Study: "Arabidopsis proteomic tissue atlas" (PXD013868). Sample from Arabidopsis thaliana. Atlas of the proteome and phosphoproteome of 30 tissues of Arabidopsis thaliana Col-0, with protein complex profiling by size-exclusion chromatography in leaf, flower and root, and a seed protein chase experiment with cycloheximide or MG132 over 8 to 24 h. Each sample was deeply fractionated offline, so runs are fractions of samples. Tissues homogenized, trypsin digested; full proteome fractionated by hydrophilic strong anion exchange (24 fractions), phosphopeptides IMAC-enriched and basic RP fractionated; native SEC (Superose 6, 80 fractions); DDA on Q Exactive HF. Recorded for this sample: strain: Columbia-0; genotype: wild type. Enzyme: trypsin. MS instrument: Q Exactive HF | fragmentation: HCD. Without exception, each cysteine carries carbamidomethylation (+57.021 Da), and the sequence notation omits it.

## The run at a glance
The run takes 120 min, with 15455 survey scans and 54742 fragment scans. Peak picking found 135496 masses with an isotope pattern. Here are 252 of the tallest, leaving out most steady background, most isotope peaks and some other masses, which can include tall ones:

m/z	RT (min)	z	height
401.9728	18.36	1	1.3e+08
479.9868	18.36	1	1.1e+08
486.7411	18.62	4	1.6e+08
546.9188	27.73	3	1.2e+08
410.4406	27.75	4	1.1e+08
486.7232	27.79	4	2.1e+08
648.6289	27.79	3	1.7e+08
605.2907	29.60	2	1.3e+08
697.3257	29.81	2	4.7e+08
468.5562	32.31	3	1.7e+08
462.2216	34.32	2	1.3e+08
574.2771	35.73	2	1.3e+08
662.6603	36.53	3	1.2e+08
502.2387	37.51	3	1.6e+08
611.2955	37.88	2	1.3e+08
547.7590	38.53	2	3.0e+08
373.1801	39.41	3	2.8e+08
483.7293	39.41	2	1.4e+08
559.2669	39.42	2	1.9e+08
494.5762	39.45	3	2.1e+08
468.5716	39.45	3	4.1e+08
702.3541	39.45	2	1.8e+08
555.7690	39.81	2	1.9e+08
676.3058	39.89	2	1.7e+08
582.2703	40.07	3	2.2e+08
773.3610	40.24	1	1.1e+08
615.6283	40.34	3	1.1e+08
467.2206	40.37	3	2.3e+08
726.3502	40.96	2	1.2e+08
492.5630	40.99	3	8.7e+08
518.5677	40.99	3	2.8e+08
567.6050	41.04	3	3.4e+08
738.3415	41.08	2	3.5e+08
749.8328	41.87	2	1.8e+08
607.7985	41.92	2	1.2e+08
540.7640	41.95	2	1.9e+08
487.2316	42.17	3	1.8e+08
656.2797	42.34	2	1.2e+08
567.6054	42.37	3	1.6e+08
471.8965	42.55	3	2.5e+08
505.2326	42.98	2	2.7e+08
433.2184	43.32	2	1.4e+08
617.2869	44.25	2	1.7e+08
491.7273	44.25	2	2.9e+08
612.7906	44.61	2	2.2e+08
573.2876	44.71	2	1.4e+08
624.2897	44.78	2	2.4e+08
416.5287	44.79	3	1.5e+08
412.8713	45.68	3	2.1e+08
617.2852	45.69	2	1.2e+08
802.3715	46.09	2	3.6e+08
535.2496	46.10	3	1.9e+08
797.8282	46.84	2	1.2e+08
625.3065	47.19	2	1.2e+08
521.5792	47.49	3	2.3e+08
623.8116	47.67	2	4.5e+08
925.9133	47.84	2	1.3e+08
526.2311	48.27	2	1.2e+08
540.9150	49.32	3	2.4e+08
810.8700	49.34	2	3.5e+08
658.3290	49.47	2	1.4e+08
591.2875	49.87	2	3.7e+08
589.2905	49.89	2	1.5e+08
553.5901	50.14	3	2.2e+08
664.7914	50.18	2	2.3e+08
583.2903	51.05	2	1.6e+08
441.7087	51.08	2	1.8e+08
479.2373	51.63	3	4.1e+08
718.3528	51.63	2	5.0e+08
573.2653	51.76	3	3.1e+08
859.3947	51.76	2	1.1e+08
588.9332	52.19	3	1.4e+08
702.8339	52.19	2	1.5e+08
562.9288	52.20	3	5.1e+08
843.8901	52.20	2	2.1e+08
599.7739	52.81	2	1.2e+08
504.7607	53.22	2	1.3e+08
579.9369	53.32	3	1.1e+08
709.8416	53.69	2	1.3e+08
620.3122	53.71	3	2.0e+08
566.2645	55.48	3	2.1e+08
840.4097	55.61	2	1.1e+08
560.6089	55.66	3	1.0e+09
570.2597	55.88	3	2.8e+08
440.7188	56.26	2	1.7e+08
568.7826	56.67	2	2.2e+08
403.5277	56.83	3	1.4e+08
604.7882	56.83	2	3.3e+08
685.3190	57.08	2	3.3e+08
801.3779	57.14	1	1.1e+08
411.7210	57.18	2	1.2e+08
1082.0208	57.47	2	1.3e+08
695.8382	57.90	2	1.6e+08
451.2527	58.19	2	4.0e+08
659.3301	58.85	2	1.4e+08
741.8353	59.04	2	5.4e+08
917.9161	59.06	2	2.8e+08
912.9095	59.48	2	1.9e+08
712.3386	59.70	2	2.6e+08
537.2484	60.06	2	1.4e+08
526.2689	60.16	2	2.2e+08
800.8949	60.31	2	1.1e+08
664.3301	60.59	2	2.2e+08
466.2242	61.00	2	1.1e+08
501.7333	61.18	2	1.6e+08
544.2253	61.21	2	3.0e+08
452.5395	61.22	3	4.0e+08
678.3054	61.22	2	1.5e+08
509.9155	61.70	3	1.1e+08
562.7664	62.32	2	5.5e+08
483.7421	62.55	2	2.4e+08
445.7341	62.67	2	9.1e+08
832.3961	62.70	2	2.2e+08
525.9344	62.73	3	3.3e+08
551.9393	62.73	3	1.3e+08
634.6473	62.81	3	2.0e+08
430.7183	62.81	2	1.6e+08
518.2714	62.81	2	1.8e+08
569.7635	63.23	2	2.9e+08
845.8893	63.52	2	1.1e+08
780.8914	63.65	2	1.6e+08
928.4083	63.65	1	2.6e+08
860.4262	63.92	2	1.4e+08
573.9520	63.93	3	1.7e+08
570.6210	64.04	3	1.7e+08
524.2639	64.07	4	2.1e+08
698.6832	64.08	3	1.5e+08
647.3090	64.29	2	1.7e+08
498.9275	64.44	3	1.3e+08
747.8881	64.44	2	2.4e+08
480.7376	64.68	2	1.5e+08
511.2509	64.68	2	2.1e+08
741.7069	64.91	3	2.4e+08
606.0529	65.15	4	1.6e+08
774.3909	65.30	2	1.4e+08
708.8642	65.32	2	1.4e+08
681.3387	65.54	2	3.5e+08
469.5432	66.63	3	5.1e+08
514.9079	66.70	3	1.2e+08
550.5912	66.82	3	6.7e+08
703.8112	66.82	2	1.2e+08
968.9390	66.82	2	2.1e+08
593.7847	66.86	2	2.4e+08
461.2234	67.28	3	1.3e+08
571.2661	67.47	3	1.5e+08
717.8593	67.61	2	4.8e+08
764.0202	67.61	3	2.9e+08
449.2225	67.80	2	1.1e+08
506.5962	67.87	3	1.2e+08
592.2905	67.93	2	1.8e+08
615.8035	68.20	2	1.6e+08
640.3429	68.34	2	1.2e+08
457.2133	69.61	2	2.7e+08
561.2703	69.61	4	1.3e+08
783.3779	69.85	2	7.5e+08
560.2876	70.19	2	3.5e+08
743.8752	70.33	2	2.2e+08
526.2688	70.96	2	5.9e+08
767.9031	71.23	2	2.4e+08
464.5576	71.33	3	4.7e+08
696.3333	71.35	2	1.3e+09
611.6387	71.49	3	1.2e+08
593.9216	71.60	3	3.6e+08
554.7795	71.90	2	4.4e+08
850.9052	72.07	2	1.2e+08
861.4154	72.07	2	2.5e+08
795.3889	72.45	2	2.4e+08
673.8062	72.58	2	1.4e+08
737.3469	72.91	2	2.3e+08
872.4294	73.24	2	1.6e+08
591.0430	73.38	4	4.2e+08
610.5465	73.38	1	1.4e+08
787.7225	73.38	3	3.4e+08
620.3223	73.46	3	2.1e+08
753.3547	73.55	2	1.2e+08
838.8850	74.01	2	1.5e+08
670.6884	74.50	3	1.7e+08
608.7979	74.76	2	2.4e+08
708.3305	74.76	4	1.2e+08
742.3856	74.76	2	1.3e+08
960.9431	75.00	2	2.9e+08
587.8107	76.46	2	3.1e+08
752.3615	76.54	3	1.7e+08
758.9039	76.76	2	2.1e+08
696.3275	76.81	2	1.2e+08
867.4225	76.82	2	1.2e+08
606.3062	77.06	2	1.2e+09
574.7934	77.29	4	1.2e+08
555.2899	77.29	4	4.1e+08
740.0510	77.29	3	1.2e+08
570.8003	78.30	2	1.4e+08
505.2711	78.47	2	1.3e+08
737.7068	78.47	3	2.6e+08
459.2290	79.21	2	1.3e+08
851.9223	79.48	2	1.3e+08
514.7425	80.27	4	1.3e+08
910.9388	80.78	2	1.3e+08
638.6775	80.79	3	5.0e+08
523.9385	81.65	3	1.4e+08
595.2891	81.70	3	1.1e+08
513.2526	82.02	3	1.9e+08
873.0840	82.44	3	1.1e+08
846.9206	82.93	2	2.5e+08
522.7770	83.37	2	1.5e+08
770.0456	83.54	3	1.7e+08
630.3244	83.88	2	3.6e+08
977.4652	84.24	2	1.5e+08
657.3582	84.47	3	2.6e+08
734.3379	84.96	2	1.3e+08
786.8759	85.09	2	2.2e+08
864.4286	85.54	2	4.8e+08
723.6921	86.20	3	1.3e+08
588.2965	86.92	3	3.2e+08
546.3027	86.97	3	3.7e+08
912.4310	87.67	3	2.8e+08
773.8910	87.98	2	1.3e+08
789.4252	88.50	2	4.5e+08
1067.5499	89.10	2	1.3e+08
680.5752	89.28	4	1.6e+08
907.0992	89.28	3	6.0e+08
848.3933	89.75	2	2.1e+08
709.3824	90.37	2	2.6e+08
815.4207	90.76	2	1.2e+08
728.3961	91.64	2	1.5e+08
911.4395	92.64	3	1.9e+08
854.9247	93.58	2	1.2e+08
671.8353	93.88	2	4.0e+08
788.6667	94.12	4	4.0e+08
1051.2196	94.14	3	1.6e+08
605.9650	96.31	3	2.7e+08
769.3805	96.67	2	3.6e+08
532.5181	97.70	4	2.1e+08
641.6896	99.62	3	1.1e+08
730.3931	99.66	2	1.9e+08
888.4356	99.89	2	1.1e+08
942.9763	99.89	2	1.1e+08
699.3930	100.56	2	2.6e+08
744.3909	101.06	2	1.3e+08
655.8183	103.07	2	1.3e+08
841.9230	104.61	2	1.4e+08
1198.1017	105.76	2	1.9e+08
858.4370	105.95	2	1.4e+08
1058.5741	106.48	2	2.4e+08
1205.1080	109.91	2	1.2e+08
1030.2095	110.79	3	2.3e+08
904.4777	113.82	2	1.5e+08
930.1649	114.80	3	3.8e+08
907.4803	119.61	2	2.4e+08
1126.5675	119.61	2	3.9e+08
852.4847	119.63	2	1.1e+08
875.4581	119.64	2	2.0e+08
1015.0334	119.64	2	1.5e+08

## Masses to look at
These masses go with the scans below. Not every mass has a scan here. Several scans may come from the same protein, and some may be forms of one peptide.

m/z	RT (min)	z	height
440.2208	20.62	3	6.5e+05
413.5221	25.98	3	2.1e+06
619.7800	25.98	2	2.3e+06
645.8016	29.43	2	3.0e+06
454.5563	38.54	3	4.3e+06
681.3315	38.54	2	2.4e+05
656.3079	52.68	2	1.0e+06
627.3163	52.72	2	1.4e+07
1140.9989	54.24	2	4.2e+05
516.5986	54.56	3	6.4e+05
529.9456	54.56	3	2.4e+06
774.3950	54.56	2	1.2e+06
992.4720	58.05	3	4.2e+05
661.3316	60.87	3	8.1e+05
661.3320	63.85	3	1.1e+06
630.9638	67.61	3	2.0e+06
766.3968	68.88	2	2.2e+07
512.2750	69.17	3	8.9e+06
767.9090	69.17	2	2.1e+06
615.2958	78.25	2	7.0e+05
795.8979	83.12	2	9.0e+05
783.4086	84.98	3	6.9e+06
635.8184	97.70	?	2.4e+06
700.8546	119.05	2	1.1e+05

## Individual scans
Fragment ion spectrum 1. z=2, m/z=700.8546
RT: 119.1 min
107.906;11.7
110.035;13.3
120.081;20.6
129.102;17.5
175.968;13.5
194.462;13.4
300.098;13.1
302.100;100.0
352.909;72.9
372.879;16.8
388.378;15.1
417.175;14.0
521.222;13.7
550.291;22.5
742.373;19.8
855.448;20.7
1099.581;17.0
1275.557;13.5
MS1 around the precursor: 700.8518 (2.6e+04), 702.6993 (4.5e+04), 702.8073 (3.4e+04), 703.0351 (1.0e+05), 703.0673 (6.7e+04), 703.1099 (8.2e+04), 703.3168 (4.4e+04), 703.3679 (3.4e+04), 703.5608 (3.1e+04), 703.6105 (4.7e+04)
Best candidate: ETAPFLFCIFR (highly likely, 85%)
Protein: Sister chromatid cohesion protein PDS5 homolog B (PDS5B, F4I735)
Identified fragments:
immonium F	120.081
y8²⁺	550.291
y5	742.373
y6	855.448
y8	1099.581

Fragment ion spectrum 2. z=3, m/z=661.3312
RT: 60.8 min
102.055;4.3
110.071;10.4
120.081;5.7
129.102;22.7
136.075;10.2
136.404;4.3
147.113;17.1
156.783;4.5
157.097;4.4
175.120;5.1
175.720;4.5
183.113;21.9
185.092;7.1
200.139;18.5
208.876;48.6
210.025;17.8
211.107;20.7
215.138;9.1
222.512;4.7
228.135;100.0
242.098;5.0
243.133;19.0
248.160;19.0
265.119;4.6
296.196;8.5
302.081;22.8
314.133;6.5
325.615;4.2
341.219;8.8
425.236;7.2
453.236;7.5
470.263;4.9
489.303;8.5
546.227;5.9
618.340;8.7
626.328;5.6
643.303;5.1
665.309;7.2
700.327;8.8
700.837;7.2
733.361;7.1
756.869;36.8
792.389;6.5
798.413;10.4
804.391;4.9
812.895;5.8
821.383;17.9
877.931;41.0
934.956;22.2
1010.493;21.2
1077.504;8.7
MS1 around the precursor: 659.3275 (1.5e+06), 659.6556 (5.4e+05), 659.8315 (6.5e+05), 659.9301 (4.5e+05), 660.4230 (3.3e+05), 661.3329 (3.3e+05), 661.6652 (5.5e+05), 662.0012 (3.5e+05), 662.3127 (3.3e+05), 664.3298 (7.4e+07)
Best candidate: LNLELANHGSEAN(deam)ELQTK (highly likely, 95%)
Protein: Early endosome antigen (PICC, F4ISU2)
Identified fragments:
immonium E	102.055
immonium H	110.071
y1-H2O	129.102
y1	147.113
a2	200.139
b2-NH3	211.107
internal LE-CO	215.138
b2	228.135
internal LE	243.133
y2	248.160
b3	341.219
b4-NH3	453.236
b4	470.263
y4	489.303
y5	618.340
y13²⁺	700.327
y6	733.361
y14²⁺	756.869
y15²⁺	821.383
y16²⁺	877.931
y17²⁺	934.956
y10	1077.504

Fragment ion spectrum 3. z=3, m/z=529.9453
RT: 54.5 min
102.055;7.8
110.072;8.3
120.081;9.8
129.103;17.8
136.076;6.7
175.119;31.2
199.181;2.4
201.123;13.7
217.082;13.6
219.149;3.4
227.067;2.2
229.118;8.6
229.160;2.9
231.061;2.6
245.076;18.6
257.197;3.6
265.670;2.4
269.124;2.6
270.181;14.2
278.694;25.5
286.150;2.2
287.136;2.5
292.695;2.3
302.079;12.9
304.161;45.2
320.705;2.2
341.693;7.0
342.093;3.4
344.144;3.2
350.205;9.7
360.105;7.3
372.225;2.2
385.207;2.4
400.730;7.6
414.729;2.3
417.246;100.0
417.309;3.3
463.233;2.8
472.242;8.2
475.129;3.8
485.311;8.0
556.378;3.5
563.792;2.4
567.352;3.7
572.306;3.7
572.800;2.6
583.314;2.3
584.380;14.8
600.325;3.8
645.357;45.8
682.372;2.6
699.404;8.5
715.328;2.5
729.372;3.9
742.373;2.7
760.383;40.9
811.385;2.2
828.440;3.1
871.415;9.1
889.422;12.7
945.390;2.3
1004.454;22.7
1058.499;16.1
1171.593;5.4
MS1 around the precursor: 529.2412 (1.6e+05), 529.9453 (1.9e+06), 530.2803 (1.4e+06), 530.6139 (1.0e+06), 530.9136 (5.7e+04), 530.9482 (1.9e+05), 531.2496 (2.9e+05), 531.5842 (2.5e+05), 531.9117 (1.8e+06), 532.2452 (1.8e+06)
Best candidate: KKDLVDEDDLIER (almost certain, 99%)
Protein: hypothetical protein (AT9943_LOCUS16103, A0A7G2F242)
Identified fragments:
immonium E	102.055
b2²⁺	129.103
y1	175.119
internal DL-CO	201.123
internal DE-CO	217.082
internal DE-H2O	227.067
internal DL	229.118
internal DD	231.061
internal DE	245.076
b2	257.197
y4²⁺	265.670
y2-H2O	286.150
y2-NH3	287.136
b5²⁺	292.695
y2	304.161
b6-NH3²⁺	341.693
internal DED-H2O	342.093
internal VDE	344.144
b6²⁺	350.205
internal DED	360.105
b3	372.225
b7²⁺	414.729
y3	417.246
b8-H2O²⁺	463.233
b8²⁺	472.242
internal DEDD	475.129
b4	485.311
a5	556.378
b5-NH3	567.352
b5	584.380
y5	645.357
b6-NH3	682.372
b6	699.404
y6-H2O	742.373
y6	760.383
b7	828.440
y7-H2O	871.415
y7	889.422
y8	1004.454
b9	1058.499
b10	1171.593

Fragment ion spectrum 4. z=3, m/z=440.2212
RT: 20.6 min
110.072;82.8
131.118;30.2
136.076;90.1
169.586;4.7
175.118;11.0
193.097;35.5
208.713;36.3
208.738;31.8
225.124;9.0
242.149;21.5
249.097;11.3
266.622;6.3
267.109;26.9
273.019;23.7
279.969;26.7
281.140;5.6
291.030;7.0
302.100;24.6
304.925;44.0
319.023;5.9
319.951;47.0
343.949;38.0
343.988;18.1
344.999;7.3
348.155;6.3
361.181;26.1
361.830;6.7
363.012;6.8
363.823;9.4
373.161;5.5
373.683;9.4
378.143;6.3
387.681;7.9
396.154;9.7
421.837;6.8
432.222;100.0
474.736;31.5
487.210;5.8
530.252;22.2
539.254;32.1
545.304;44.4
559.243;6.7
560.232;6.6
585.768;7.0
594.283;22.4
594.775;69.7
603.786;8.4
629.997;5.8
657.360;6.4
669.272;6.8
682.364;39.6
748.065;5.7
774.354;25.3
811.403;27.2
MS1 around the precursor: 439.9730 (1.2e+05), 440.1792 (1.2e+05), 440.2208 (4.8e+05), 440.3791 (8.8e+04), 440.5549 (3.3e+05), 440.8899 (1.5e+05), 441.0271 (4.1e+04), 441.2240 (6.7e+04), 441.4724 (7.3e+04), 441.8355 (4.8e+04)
Best candidate: LQEHEHIAGER (almost certain, 99%)
Protein: Early endosome antigen (PICC, F4ISU2)
Identified fragments:
immonium H	110.072
y1	175.118
b2-NH3	225.124
b2	242.149
internal EH-H2O	249.097
internal EH	267.109
y3	361.181
internal EHE-H2O	378.143
b6²⁺	387.681
internal EHE	396.154
y4	432.222
y8²⁺	474.736
y9-H2O²⁺	530.252
y9²⁺	539.254
y5	545.304
y10-H2O²⁺	594.283
y10-NH3²⁺	594.775
y6	682.364
b6	774.354
y7	811.403

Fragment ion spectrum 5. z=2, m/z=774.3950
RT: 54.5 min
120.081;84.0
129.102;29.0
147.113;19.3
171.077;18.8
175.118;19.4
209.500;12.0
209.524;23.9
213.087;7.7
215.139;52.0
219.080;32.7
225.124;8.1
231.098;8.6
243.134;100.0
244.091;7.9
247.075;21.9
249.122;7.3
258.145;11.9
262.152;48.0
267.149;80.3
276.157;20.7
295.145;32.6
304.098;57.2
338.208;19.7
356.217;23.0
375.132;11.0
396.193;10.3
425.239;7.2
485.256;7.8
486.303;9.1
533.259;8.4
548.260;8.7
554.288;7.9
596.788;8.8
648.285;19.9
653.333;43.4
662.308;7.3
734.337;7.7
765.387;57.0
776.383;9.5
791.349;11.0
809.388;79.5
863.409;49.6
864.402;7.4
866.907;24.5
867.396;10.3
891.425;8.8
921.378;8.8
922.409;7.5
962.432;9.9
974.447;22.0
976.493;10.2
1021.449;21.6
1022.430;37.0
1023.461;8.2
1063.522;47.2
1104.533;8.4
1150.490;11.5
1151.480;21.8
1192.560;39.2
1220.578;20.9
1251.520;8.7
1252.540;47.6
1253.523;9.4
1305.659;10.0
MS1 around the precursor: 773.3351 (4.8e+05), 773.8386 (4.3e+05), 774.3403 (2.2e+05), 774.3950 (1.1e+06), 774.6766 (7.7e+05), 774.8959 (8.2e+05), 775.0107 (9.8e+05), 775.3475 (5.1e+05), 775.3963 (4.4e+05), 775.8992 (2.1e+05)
Best candidate: ELLESLSKDQEEK (almost certain, 99%)
Protein: Early endosome antigen (PICC, F4ISU2)
Identified fragments:
y1-H2O	129.102
y1	147.113
a2	215.139
b2-H2O	225.124
b2	243.134
y2-H2O	258.145
y2	276.157
b3-H2O	338.208
b3	356.217
b4	485.256
y4	533.259
b5-H2O	554.288
y10²⁺	596.788
y5	648.285
y11²⁺	653.333
p-H2O²⁺	765.387
y6	776.383
y7	863.409
y8	976.493
y9	1063.522
y10	1192.560
y11	1305.659
Looks chimeric with: FFTETEENNQMR, 2+, precursor 773.33. Ions: y1 175.118, b2 295.145, b3 396.193, y4 548.260, y5 662.308, y6 791.349, y10 1251.520

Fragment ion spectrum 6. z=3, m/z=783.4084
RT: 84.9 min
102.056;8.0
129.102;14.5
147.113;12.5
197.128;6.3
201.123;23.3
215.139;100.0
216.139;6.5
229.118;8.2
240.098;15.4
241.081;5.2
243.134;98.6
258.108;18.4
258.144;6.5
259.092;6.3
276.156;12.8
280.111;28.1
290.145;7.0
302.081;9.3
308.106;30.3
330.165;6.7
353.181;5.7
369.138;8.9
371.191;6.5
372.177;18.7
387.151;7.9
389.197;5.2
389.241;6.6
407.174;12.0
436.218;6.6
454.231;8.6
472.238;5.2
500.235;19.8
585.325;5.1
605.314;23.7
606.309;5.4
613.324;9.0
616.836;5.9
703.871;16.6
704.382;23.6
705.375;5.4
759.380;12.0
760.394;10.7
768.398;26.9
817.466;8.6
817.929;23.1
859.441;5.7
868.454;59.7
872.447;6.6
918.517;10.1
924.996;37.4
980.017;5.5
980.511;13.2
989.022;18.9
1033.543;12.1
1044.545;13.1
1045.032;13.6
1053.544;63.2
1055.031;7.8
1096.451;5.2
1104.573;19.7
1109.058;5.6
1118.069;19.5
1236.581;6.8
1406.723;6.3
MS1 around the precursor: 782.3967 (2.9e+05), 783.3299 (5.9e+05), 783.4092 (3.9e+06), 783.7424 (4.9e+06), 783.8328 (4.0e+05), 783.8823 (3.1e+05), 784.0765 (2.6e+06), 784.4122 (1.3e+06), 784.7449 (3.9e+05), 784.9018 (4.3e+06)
Best candidate: LEEQLTVESSKADTLVSEIEK (almost certain, 99%)
Protein: Early endosome antigen (PICC, F4ISU2)
Identified fragments:
immonium E	102.056
y1-H2O	129.102
y1	147.113
internal TV	201.123
a2	215.139
internal VE	229.118
internal EQ-H2O	240.098
internal EE-H2O	241.081
b2	243.134
internal EQ	258.108
y2-H2O	258.144
internal EE	259.092
y2	276.156
internal TVE	330.165
internal EQL-H2O	353.181
internal EEQ-H2O	369.138
internal EQL	371.191
b3	372.177
internal EEQ	387.151
y3	389.241
a4	472.238
b4	500.235
a5	585.325
y5	605.314
b5	613.324
y11²⁺	616.836
y13²⁺	703.871
y6	704.382
y14-H2O²⁺	759.380
y14²⁺	768.398
y7	817.466
y15²⁺	817.929
y16-H2O²⁺	859.441
y16²⁺	868.454
b16²⁺	872.447
y8	918.517
y17²⁺	924.996
y18-H2O²⁺	980.017
y18-NH3²⁺	980.511
y18²⁺	989.022
y9	1033.543
y19-H2O²⁺	1044.545
y19-NH3²⁺	1045.032
y19²⁺	1053.544
y10	1104.573
y20-H2O²⁺	1109.058
y20²⁺	1118.069
y13	1406.723

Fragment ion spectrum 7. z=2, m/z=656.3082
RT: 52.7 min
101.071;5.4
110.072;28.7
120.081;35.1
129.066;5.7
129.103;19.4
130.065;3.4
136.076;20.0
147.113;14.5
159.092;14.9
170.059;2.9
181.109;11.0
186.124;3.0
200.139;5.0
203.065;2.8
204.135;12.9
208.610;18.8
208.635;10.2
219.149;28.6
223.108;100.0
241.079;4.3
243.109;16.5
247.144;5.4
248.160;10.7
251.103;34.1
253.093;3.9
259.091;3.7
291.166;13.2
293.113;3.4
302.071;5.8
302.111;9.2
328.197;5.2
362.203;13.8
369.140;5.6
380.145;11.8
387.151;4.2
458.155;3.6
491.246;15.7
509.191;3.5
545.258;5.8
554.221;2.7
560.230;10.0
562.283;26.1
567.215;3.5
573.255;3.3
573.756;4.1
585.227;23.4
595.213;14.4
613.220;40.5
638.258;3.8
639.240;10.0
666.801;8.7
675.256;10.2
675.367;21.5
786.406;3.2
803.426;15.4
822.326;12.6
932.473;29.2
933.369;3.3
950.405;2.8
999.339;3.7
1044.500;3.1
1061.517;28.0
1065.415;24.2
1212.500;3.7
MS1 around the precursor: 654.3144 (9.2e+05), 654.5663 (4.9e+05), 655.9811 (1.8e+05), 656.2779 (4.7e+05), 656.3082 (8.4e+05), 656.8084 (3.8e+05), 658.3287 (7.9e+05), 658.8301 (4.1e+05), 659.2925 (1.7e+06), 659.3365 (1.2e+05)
Best candidate: SYEEQLAEASGK (almost certain, 99%)
Protein: Early endosome antigen (PICC, F4ISU2)
Identified fragments:
immonium Q	101.071
y1-H2O	129.103
immonium Y	136.076
y1	147.113
y2-H2O	186.124
y2	204.135
a2	223.108
b2	251.103
internal EE	259.091
y3	291.166
internal YE	293.113
y4	362.203
internal EEQ-H2O	369.140
b3	380.145
internal EEQ	387.151
y5	491.246
b4	509.191
y6-NH3	545.258
y6	562.283
y7	675.367
y8-NH3	786.406
y8	803.426
y9	932.473
b8	950.405
y10	1061.517

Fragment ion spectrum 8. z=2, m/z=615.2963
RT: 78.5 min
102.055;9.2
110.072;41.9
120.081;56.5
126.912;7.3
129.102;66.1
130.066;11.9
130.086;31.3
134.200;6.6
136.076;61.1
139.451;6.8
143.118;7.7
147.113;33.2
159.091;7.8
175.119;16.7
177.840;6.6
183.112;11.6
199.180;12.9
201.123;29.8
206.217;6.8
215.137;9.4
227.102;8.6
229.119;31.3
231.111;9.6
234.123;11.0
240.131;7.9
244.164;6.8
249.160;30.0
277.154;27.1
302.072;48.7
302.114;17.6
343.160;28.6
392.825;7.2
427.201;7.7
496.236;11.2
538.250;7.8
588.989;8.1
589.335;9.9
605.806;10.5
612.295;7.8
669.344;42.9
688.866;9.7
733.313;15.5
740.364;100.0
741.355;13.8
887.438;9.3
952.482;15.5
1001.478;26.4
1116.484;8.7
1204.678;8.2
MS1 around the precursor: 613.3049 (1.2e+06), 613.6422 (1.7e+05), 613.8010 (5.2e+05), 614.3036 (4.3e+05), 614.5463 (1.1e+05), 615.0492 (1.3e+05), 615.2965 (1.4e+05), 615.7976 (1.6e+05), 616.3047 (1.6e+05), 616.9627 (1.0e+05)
Best candidate: LDNFPFGYEK (almost certain, 99%)
Protein: Serine/arginine-rich splicing factor RS31 (RS31, P92964)
Identified fragments:
immonium E	102.055
immonium F	120.081
y1-H2O	129.102
y1-NH3	130.086
immonium Y	136.076
y1	147.113
a2	201.123
b2	229.119
b3	343.160
y4	496.236
y6	740.364
y7	887.438
y8	1001.478
y9	1116.484

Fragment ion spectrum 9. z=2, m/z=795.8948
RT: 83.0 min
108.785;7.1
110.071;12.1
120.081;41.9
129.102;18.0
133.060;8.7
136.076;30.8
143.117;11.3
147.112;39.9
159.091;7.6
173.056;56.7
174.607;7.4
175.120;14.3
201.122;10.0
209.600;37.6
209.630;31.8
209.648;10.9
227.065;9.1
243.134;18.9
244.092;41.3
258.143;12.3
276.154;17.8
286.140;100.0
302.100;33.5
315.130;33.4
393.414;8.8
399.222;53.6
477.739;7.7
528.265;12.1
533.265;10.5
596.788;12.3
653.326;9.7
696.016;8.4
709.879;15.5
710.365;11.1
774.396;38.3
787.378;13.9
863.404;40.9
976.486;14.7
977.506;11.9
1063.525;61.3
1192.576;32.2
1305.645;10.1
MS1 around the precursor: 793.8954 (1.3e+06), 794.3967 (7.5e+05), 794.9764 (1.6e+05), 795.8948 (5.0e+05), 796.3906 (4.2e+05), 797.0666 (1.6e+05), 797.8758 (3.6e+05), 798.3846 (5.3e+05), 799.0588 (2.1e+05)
Against scan 5, the neutral mass is about 43.00 Da heavier. Recurring here: that scan's y4, y7, y8, y9, y10, y10²⁺, y11 and y11²⁺. Shifted by that mass: that scan's b2 to 286.140, b3 to 399.222, b4 to 528.265.
Best candidate: (carb)-ELLESLSKDQEEK (highly likely, 90%)
Protein: Early endosome antigen (PICC, F4ISU2)
Identified fragments:
y1-H2O	129.102
y1	147.112
b1	173.056
internal SL	201.122
internal LE	243.134
internal DQ	244.092
a2	258.143
y2	276.154
b2	286.140
b3	399.222
b4	528.265
y4	533.265
y10²⁺	596.788
y11²⁺	653.326
y12²⁺	709.879
b6-H2O	710.365
p-NH3²⁺	787.378
y7	863.404
y8	976.486
y9	1063.525
y10	1192.576
y11	1305.645

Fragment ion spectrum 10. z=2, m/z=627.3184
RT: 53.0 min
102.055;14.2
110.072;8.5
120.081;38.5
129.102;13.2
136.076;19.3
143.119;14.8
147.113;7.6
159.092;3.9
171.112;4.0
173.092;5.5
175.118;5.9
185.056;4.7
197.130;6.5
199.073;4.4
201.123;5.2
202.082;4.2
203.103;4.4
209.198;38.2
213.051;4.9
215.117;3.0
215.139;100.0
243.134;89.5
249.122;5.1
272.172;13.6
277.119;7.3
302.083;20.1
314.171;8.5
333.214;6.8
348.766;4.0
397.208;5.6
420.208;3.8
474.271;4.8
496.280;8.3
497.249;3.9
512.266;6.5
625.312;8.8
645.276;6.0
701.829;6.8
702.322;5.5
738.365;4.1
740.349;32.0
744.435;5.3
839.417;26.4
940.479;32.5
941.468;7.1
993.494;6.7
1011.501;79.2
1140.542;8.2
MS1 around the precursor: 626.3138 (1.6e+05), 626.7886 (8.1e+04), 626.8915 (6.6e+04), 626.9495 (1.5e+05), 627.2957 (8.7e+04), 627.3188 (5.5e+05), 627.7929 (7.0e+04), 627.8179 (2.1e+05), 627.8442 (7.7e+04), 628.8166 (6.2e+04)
Best candidate: LEATVDEYSVK (almost certain, 99%)
Protein: Early endosome antigen (PICC, F4ISU2)
Identified fragments:
immonium E	102.055
y1-H2O	129.102
immonium Y	136.076
y1	147.113
internal AT	173.092
internal TV	201.123
a2	215.139
b2	243.134
b3	314.171
y3	333.214
b4-H2O	397.208
y7²⁺	420.208
y4	496.280
y9-H2O²⁺	497.249
y5	625.312
y6	740.349
y7	839.417
y9-H2O	993.494
y9	1011.501
y10	1140.542

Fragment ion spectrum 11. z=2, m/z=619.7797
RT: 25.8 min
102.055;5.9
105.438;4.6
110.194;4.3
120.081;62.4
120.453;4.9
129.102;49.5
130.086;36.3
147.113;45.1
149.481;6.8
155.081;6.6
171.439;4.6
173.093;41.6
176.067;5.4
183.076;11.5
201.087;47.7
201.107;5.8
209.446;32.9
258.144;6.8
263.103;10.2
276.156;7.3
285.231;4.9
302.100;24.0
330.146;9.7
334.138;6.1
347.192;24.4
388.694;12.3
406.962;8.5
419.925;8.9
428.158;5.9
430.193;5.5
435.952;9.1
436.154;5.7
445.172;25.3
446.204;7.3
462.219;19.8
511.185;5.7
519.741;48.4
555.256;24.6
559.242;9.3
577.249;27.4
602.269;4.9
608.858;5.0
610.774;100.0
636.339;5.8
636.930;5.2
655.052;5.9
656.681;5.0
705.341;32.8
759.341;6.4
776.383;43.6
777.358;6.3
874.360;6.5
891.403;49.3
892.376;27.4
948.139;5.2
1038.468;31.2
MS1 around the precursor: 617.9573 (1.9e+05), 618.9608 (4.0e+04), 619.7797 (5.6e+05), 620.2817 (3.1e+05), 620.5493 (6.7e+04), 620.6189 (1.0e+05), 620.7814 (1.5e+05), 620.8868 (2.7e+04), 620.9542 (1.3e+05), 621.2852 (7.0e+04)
Best candidate: EAFDAKDDAEK (almost certain, 99%)
Protein: Early endosome antigen (PICC, F4ISU2)
Identified fragments:
a1	102.055
immonium F	120.081
y1-H2O	129.102
y1-NH3	130.086
y1	147.113
a2	173.093
b2-H2O	183.076
b2	201.087
y2-H2O	258.144
internal FD	263.103
y2	276.156
internal DDA	302.100
b3-H2O	330.146
internal AFD	334.138
y3	347.192
y7²⁺	388.694
internal DAKD	430.193
b4-H2O	445.172
y8²⁺	446.204
y4	462.219
y9²⁺	519.741
y10²⁺	555.256
y5-H2O	559.242
y5	577.249
p-H2O²⁺	610.774
y6	705.341
b7-H2O	759.341
y7	776.383
b8-H2O	874.360
y8	891.403
b8	892.376
y9	1038.468

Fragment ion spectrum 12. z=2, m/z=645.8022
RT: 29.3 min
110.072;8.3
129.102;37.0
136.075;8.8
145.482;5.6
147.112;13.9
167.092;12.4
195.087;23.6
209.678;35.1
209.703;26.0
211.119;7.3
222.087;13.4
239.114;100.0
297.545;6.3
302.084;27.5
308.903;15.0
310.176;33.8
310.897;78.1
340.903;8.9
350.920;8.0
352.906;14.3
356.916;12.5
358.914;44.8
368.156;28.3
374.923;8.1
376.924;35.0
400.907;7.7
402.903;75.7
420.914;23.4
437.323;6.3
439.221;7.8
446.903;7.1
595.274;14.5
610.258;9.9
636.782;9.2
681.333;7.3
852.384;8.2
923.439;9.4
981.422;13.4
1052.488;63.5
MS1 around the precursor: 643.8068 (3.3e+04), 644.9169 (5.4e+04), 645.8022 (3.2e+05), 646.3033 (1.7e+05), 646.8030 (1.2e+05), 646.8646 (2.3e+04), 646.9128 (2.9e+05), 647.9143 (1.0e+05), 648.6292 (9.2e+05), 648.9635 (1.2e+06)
Best candidate: THENQIEEYK (almost certain, 99%)
Protein: Early endosome antigen (PICC, F4ISU2)
Identified fragments:
immonium H	110.072
y1-H2O	129.102
immonium Y	136.075
y1	147.112
a2	211.119
b2	239.114
y2	310.176
b3	368.156
y3	439.221
y9²⁺	595.274
b5	610.258
y5	681.333
b7	852.384
y7	923.439
b8	981.422
y8	1052.488

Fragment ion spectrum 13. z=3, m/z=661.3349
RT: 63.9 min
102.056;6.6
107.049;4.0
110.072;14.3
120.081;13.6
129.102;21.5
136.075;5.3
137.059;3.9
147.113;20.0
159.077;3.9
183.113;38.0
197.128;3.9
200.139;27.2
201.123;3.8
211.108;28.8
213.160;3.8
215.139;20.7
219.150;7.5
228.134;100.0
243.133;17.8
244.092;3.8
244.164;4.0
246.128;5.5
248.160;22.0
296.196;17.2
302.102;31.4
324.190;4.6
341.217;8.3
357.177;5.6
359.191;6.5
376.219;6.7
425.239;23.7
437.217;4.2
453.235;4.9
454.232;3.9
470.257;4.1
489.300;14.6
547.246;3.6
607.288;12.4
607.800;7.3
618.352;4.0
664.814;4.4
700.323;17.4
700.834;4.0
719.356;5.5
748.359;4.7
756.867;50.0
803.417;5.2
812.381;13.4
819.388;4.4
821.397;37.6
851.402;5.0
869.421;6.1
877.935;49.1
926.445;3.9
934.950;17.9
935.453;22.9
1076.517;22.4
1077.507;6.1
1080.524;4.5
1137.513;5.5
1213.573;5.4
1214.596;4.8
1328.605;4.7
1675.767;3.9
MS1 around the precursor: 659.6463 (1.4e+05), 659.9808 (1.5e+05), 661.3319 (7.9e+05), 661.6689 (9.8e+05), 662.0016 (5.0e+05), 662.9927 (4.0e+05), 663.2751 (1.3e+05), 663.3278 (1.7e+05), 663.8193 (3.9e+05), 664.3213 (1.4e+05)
The same precursor as scan 2, but 3 min later. A modification may sit on another residue here, which would move the fragments between the two sites. Shared peaks include scan 2's y2, y4, y5, y13²⁺, y14²⁺, y15²⁺, y16²⁺ and y17²⁺.
Best candidate: LNLELAN(deam)HGSEANELQTK (almost certain, 99%)
Protein: Early endosome antigen (PICC, F4ISU2)
Identified fragments:
immonium E	102.056
immonium H	110.072
y1-H2O	129.102
y1	147.113
a2	200.139
b2-NH3	211.108
internal LE-CO	215.139
b2	228.134
internal LE	243.133
internal NE	244.092
y2	248.160
b3-NH3	324.190
b3	341.217
internal NLE	357.177
y3-NH3	359.191
y3	376.219
internal LAN(deam)H	437.217
b4-NH3	453.235
b4	470.257
y4	489.300
y11²⁺	607.288
y5	618.352
y12²⁺	664.814
y13²⁺	700.323
y14-NH3²⁺	748.359
y14²⁺	756.867
y7	803.417
y15-H2O²⁺	812.381
y15²⁺	821.397
y16-NH3²⁺	869.421
y16²⁺	877.935
y17-NH3²⁺	926.445
y17²⁺	934.950
y17²⁺+i	935.453
y10	1076.517
y11	1213.573
y12	1328.605

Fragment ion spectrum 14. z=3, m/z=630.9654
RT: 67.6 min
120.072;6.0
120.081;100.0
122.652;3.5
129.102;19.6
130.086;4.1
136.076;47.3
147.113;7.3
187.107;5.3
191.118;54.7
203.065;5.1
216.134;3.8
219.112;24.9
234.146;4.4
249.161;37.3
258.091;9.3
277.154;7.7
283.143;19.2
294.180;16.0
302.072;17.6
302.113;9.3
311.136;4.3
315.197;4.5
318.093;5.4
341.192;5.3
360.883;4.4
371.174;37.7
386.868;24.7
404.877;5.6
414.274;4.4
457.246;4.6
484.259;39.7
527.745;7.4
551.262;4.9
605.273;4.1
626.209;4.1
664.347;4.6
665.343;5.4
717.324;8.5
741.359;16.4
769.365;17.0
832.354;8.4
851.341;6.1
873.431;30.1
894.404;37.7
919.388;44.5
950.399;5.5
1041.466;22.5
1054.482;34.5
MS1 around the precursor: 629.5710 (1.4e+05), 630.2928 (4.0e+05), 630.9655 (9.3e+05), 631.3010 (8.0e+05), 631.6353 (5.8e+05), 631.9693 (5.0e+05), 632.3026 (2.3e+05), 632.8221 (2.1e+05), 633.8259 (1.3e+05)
Best candidate: SKVVAASDDVSDMEYFK (almost certain, 99%)
Protein: hypothetical protein (AT9943_LOCUS16103, A0A7G2F242)
Identified fragments:
immonium F	120.081
y1-H2O	129.102
y1-NH3	130.086
immonium Y	136.076
y1	147.113
b2	216.134
y2-NH3	277.154
y2	294.180
b3	315.197
internal SDD	318.093
b4	414.274
y3	457.246
y5	717.324
y6	832.354
b9	873.431
y7	919.388

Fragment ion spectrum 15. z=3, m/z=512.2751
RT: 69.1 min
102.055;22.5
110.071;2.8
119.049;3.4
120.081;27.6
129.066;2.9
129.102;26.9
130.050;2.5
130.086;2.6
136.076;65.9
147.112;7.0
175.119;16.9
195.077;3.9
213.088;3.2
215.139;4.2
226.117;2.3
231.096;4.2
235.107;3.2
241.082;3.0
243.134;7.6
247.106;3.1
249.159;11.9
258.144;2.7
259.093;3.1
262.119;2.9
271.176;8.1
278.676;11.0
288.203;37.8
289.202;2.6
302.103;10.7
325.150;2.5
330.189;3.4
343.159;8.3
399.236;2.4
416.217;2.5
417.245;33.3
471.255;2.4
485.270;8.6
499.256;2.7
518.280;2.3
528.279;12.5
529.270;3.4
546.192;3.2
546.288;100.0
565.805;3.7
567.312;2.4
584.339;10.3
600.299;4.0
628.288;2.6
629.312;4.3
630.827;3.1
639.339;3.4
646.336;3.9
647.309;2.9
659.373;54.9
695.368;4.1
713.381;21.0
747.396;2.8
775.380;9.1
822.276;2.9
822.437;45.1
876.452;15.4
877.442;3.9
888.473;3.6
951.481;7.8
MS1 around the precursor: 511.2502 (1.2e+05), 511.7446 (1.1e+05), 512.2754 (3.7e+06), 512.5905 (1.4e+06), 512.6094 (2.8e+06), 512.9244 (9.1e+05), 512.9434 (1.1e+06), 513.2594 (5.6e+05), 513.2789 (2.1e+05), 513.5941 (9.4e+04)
Best candidate: LKENVEYLEELR (almost certain, 98%)
Protein: GDP-Man:Man(1)GlcNAc(2)-PP-Dol alpha-1,3-mannosyltransferase (AN1_LOCUS6924, A0A654EQE2)
Identified fragments:
immonium E	102.055
immonium Y	136.076
y1	175.119
internal LE-CO	215.139
internal LE	243.134
internal KE	258.144
y2-NH3	271.176
y2	288.203
internal ENV-H2O	325.150
y5²⁺	330.189
internal ENV	343.159
y3-H2O	399.236
y3	417.245
internal KENV	471.255
b4	485.270
y4-H2O	528.279
y4-NH3	529.270
y4	546.288
b5-NH3	567.312
b5	584.339
y10²⁺	647.309
y5	659.373
b6-H2O	695.368
b6	713.381
y6	822.437
b7	876.452
y7	951.481
Looks chimeric with: EEFNKIEQELEK, 3+, precursor 512.59. Ions: y1 147.112, b2 259.093, y4 518.280, y5 646.336, y6 775.380, y7 888.473

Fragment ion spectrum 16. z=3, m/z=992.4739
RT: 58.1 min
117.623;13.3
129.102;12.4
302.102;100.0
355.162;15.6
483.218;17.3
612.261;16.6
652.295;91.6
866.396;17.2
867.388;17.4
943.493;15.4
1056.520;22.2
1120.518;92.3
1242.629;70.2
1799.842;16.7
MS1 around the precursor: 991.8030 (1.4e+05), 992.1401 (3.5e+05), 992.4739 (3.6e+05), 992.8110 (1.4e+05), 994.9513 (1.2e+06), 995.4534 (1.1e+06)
Best candidate: TSQKQEQLGLEPEQQEPELEPSSSM(ox)K isolated at M+2 (about even, 60%)
Protein: Non-lysosomal glucosylceramidase (At5g49900, B9DFQ0), if the peptide is right
Identified fragments:
y1-H2O	129.102
internal PEQ	355.162
internal PEQQ	483.218
internal PEQQE	612.261
y6	652.295
y15²⁺	866.396
b8	943.493
y10-CH4SO	1056.520
y10	1120.518
b11	1242.629

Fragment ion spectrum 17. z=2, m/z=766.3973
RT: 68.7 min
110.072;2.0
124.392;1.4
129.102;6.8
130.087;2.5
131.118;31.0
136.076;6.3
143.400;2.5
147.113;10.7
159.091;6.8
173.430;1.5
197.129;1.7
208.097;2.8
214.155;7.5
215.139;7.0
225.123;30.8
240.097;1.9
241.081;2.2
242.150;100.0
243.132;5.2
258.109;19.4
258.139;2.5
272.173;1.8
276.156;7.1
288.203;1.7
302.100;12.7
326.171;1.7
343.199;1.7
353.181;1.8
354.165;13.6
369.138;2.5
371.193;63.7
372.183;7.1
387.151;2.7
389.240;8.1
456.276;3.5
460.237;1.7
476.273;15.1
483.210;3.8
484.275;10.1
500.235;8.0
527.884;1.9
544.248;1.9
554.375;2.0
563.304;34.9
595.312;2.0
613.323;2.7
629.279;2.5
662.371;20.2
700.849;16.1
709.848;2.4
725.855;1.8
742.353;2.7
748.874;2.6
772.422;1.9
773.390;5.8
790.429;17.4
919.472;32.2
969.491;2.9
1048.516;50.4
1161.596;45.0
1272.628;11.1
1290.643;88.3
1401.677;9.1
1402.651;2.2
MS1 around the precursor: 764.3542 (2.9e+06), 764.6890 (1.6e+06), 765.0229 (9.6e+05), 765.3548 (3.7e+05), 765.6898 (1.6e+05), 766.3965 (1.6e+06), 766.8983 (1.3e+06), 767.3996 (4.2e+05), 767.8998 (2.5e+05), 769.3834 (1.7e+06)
Best candidate: IQELEEQVSSLEK (almost certain, 99%)
Protein: Early endosome antigen (PICC, F4ISU2)
Identified fragments:
y1-H2O	129.102
y1-NH3	130.087
y1	147.113
a2	214.155
internal EL-CO	215.139
b2-NH3	225.123
internal QE-H2O	240.097
b2	242.150
internal EL	243.132
internal QE	258.109
y2	276.156
a3	343.199
b3-H2O	353.181
b3-NH3	354.165
internal EEQ-H2O	369.138
b3	371.193
internal EEQ	387.151
y3	389.240
y8²⁺	460.237
y4	476.273
b4	484.275
internal QELE	500.235
y5	563.304
b5-H2O	595.312
b5	613.323
y6	662.371
y12-H2O²⁺	700.849
y12²⁺	709.848
b6	742.353
y7-H2O	772.422
y7	790.429
y8	919.472
b8	969.491
y9	1048.516
y10	1161.596
y11-H2O	1272.628
y11	1290.643
y12-NH3	1401.677

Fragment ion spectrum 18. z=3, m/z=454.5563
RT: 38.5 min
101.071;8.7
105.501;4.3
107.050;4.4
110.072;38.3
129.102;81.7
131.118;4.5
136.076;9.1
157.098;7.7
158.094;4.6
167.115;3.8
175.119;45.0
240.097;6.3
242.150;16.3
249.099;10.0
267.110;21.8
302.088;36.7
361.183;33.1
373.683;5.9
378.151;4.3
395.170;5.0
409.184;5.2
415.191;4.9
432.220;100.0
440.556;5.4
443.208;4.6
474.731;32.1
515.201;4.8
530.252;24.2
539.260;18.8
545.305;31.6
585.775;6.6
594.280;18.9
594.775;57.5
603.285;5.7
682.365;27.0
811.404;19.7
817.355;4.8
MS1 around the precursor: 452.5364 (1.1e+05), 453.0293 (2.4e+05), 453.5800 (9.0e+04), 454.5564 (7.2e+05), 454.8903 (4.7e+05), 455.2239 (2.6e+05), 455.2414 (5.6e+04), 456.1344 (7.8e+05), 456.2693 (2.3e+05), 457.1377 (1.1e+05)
Against scan 4, the neutral mass is about 43.01 Da heavier. The peaks in common include scan 4's y1, y3, y4, y5, y6, y7, y8²⁺ and y9²⁺. Moved by the same mass, divided by the ion's charge: that scan's b6 to 817.355, b6²⁺ to 409.184.
Best candidate: (carb)-LQEHEHIAGER (highly likely, 90%)
Protein: Early endosome antigen (PICC, F4ISU2)
Identified fragments:
immonium Q	101.071
immonium H	110.072
a1	129.102
b1	157.098
y1-NH3	158.094
y1	175.119
internal IAG	242.150
internal EH-H2O	249.099
internal EH	267.110
y3	361.183
internal QEH	395.170
b6²⁺	409.184
y4-NH3	415.191
y4	432.220
y8²⁺	474.731
y9-H2O²⁺	530.252
y9²⁺	539.260
y5	545.305
b10²⁺	594.280
y10-NH3²⁺	594.775
y10²⁺	603.285
y6	682.365
y7	811.404
b6	817.355

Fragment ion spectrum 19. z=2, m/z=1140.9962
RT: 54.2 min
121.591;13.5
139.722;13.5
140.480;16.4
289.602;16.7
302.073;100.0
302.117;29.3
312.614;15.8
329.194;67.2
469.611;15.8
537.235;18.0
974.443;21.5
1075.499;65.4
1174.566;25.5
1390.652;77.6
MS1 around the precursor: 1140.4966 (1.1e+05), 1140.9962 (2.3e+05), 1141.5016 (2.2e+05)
Best candidate: GNSDSGEGSVSEVTDTSDNIGPR isolated at M+1 (about even, 60%)
Protein: Sister chromatid cohesion protein PDS5 homolog B (PDS5B, F4I735), if the peptide is right
Identified fragments:
y3	329.194
y9	974.443
y10	1075.499
y11	1174.566
y13	1390.652

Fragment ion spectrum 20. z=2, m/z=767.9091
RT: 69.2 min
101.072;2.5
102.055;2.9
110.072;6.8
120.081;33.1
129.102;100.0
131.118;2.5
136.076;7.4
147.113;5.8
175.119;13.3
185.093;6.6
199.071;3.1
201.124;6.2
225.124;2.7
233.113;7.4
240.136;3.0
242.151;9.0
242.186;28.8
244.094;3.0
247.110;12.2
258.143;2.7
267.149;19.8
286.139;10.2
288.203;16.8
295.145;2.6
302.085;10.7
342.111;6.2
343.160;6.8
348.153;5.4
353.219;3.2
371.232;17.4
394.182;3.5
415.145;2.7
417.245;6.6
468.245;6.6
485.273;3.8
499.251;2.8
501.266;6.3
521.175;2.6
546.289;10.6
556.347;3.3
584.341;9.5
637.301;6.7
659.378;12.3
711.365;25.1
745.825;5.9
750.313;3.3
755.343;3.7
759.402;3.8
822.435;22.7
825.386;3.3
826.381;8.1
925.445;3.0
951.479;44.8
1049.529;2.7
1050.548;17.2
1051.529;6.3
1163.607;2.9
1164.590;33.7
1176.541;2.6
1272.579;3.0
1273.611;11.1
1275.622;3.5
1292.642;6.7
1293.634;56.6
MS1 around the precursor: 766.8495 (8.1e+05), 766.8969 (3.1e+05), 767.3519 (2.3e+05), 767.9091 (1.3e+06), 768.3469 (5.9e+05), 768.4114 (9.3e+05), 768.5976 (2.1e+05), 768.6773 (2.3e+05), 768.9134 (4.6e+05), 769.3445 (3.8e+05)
The same neutral mass as scan 15, in a different charge state and at about the same time. Recurring here: scan 15's b5, y1, y2, y3, y4, y5, y6 and y7.
Best candidate: LKENVEYLEELR (almost certain, 99%)
Protein: GDP-Man:Man(1)GlcNAc(2)-PP-Dol alpha-1,3-mannosyltransferase (AN1_LOCUS6924, A0A654EQE2)
Identified fragments:
immonium E	102.055
immonium Y	136.076
y1	175.119
internal KE-H2O	240.136
b2	242.186
internal EN	244.094
internal KE	258.143
y2	288.203
internal ENV	343.160
b3-H2O	353.219
b3	371.232
y3	417.245
b4-NH3	468.245
b4	485.273
y4	546.289
a5	556.347
b5	584.341
y5	659.378
y11²⁺	711.365
p-NH3²⁺	759.402
y6	822.435
y7	951.479
y8	1050.548
y9	1164.590
y10-H2O	1275.622
y10	1293.634

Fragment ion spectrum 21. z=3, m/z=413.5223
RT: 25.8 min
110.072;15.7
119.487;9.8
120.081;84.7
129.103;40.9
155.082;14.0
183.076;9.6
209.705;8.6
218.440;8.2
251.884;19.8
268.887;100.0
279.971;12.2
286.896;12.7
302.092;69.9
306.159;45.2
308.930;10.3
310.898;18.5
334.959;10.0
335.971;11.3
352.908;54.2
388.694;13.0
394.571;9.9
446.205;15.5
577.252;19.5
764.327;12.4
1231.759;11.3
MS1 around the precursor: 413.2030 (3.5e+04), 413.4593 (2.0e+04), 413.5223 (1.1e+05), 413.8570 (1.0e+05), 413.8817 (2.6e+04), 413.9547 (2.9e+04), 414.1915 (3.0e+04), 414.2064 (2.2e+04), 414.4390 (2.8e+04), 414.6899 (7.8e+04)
Same neutral mass as scan 11, in a different charge state and at about the same time. Recurring here: that scan's y5, y7²⁺ and y8²⁺.
Best candidate: EAFDAKDDAEK (highly likely, 90%)
Protein: Early endosome antigen (PICC, F4ISU2)
Identified fragments:
immonium F	120.081
y1-H2O	129.103
b2-H2O	183.076
y7²⁺	388.694
y8²⁺	446.205
y5	577.252

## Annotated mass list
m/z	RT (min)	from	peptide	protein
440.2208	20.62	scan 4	LQEHEHIAGER	PICC
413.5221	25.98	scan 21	EAFDAKDDAEK	PICC
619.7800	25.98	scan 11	EAFDAKDDAEK	PICC
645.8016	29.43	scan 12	THENQIEEYK	PICC
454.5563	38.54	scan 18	(carb)-LQEHEHIAGER	PICC
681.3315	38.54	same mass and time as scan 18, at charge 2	(carb)-LQEHEHIAGER	PICC
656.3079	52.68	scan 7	SYEEQLAEASGK	PICC
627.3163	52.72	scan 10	LEATVDEYSVK	PICC
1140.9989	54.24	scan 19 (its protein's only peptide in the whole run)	GNSDSGEGSVSEVTDTSDNIGPR isolated at M+1 (uncertain)	PDS5B, if the peptide is right (rests on one peptide)
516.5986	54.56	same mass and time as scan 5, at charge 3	ELLESLSKDQEEK	PICC
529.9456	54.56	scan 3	KKDLVDEDDLIER	hypothetical protein (A0A7G2F242)
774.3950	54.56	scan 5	ELLESLSKDQEEK	PICC
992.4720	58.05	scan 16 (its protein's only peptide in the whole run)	TSQKQEQLGLEPEQQEPELEPSSSM(ox)K isolated at M+2 (uncertain)	Non-lysosomal glucosylceramidase (B9DFQ0), if the peptide is right (rests on one peptide)
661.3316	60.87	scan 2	LNLELANHGSEAN(deam)ELQTK	PICC
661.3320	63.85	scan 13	LNLELAN(deam)HGSEANELQTK	PICC
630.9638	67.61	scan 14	SKVVAASDDVSDMEYFK	hypothetical protein (A0A7G2F242)
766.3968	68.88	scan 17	IQELEEQVSSLEK	PICC
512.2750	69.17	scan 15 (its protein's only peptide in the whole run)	LKENVEYLEELR	GDP-Man:Man(1)GlcNAc(2)-PP-Dol alpha-1,3-mannosyltransferase (A0A654EQE2) (rests on one peptide)
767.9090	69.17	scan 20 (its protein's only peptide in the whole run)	LKENVEYLEELR	GDP-Man:Man(1)GlcNAc(2)-PP-Dol alpha-1,3-mannosyltransferase (A0A654EQE2) (rests on one peptide)
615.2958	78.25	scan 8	LDNFPFGYEK	RS31
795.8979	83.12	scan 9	(carb)-ELLESLSKDQEEK	PICC
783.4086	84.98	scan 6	LEEQLTVESSKADTLVSEIEK	PICC
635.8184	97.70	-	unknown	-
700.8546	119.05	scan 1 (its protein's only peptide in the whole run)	ETAPFLFCIFR	PDS5B (rests on one peptide)

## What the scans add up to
- Scans 2, 4, 5, 6, 7, 9, 10, 11, 12, 13, 17, 18 and 21: 9 peptides of Early endosome antigen (PICC, F4ISU2). These scans cover residues 54-64, 371-383, 643-655, 716-726, 838-849, 950-959, 1014-1031, 1099-1119 and 1169-1179 of its 1333 residues.
- Scans 3 and 14: 2 peptides of hypothetical protein (AT9943_LOCUS16103, A0A7G2F242). These scans cover residues 314-326 and 637-653 of its 1261 residues.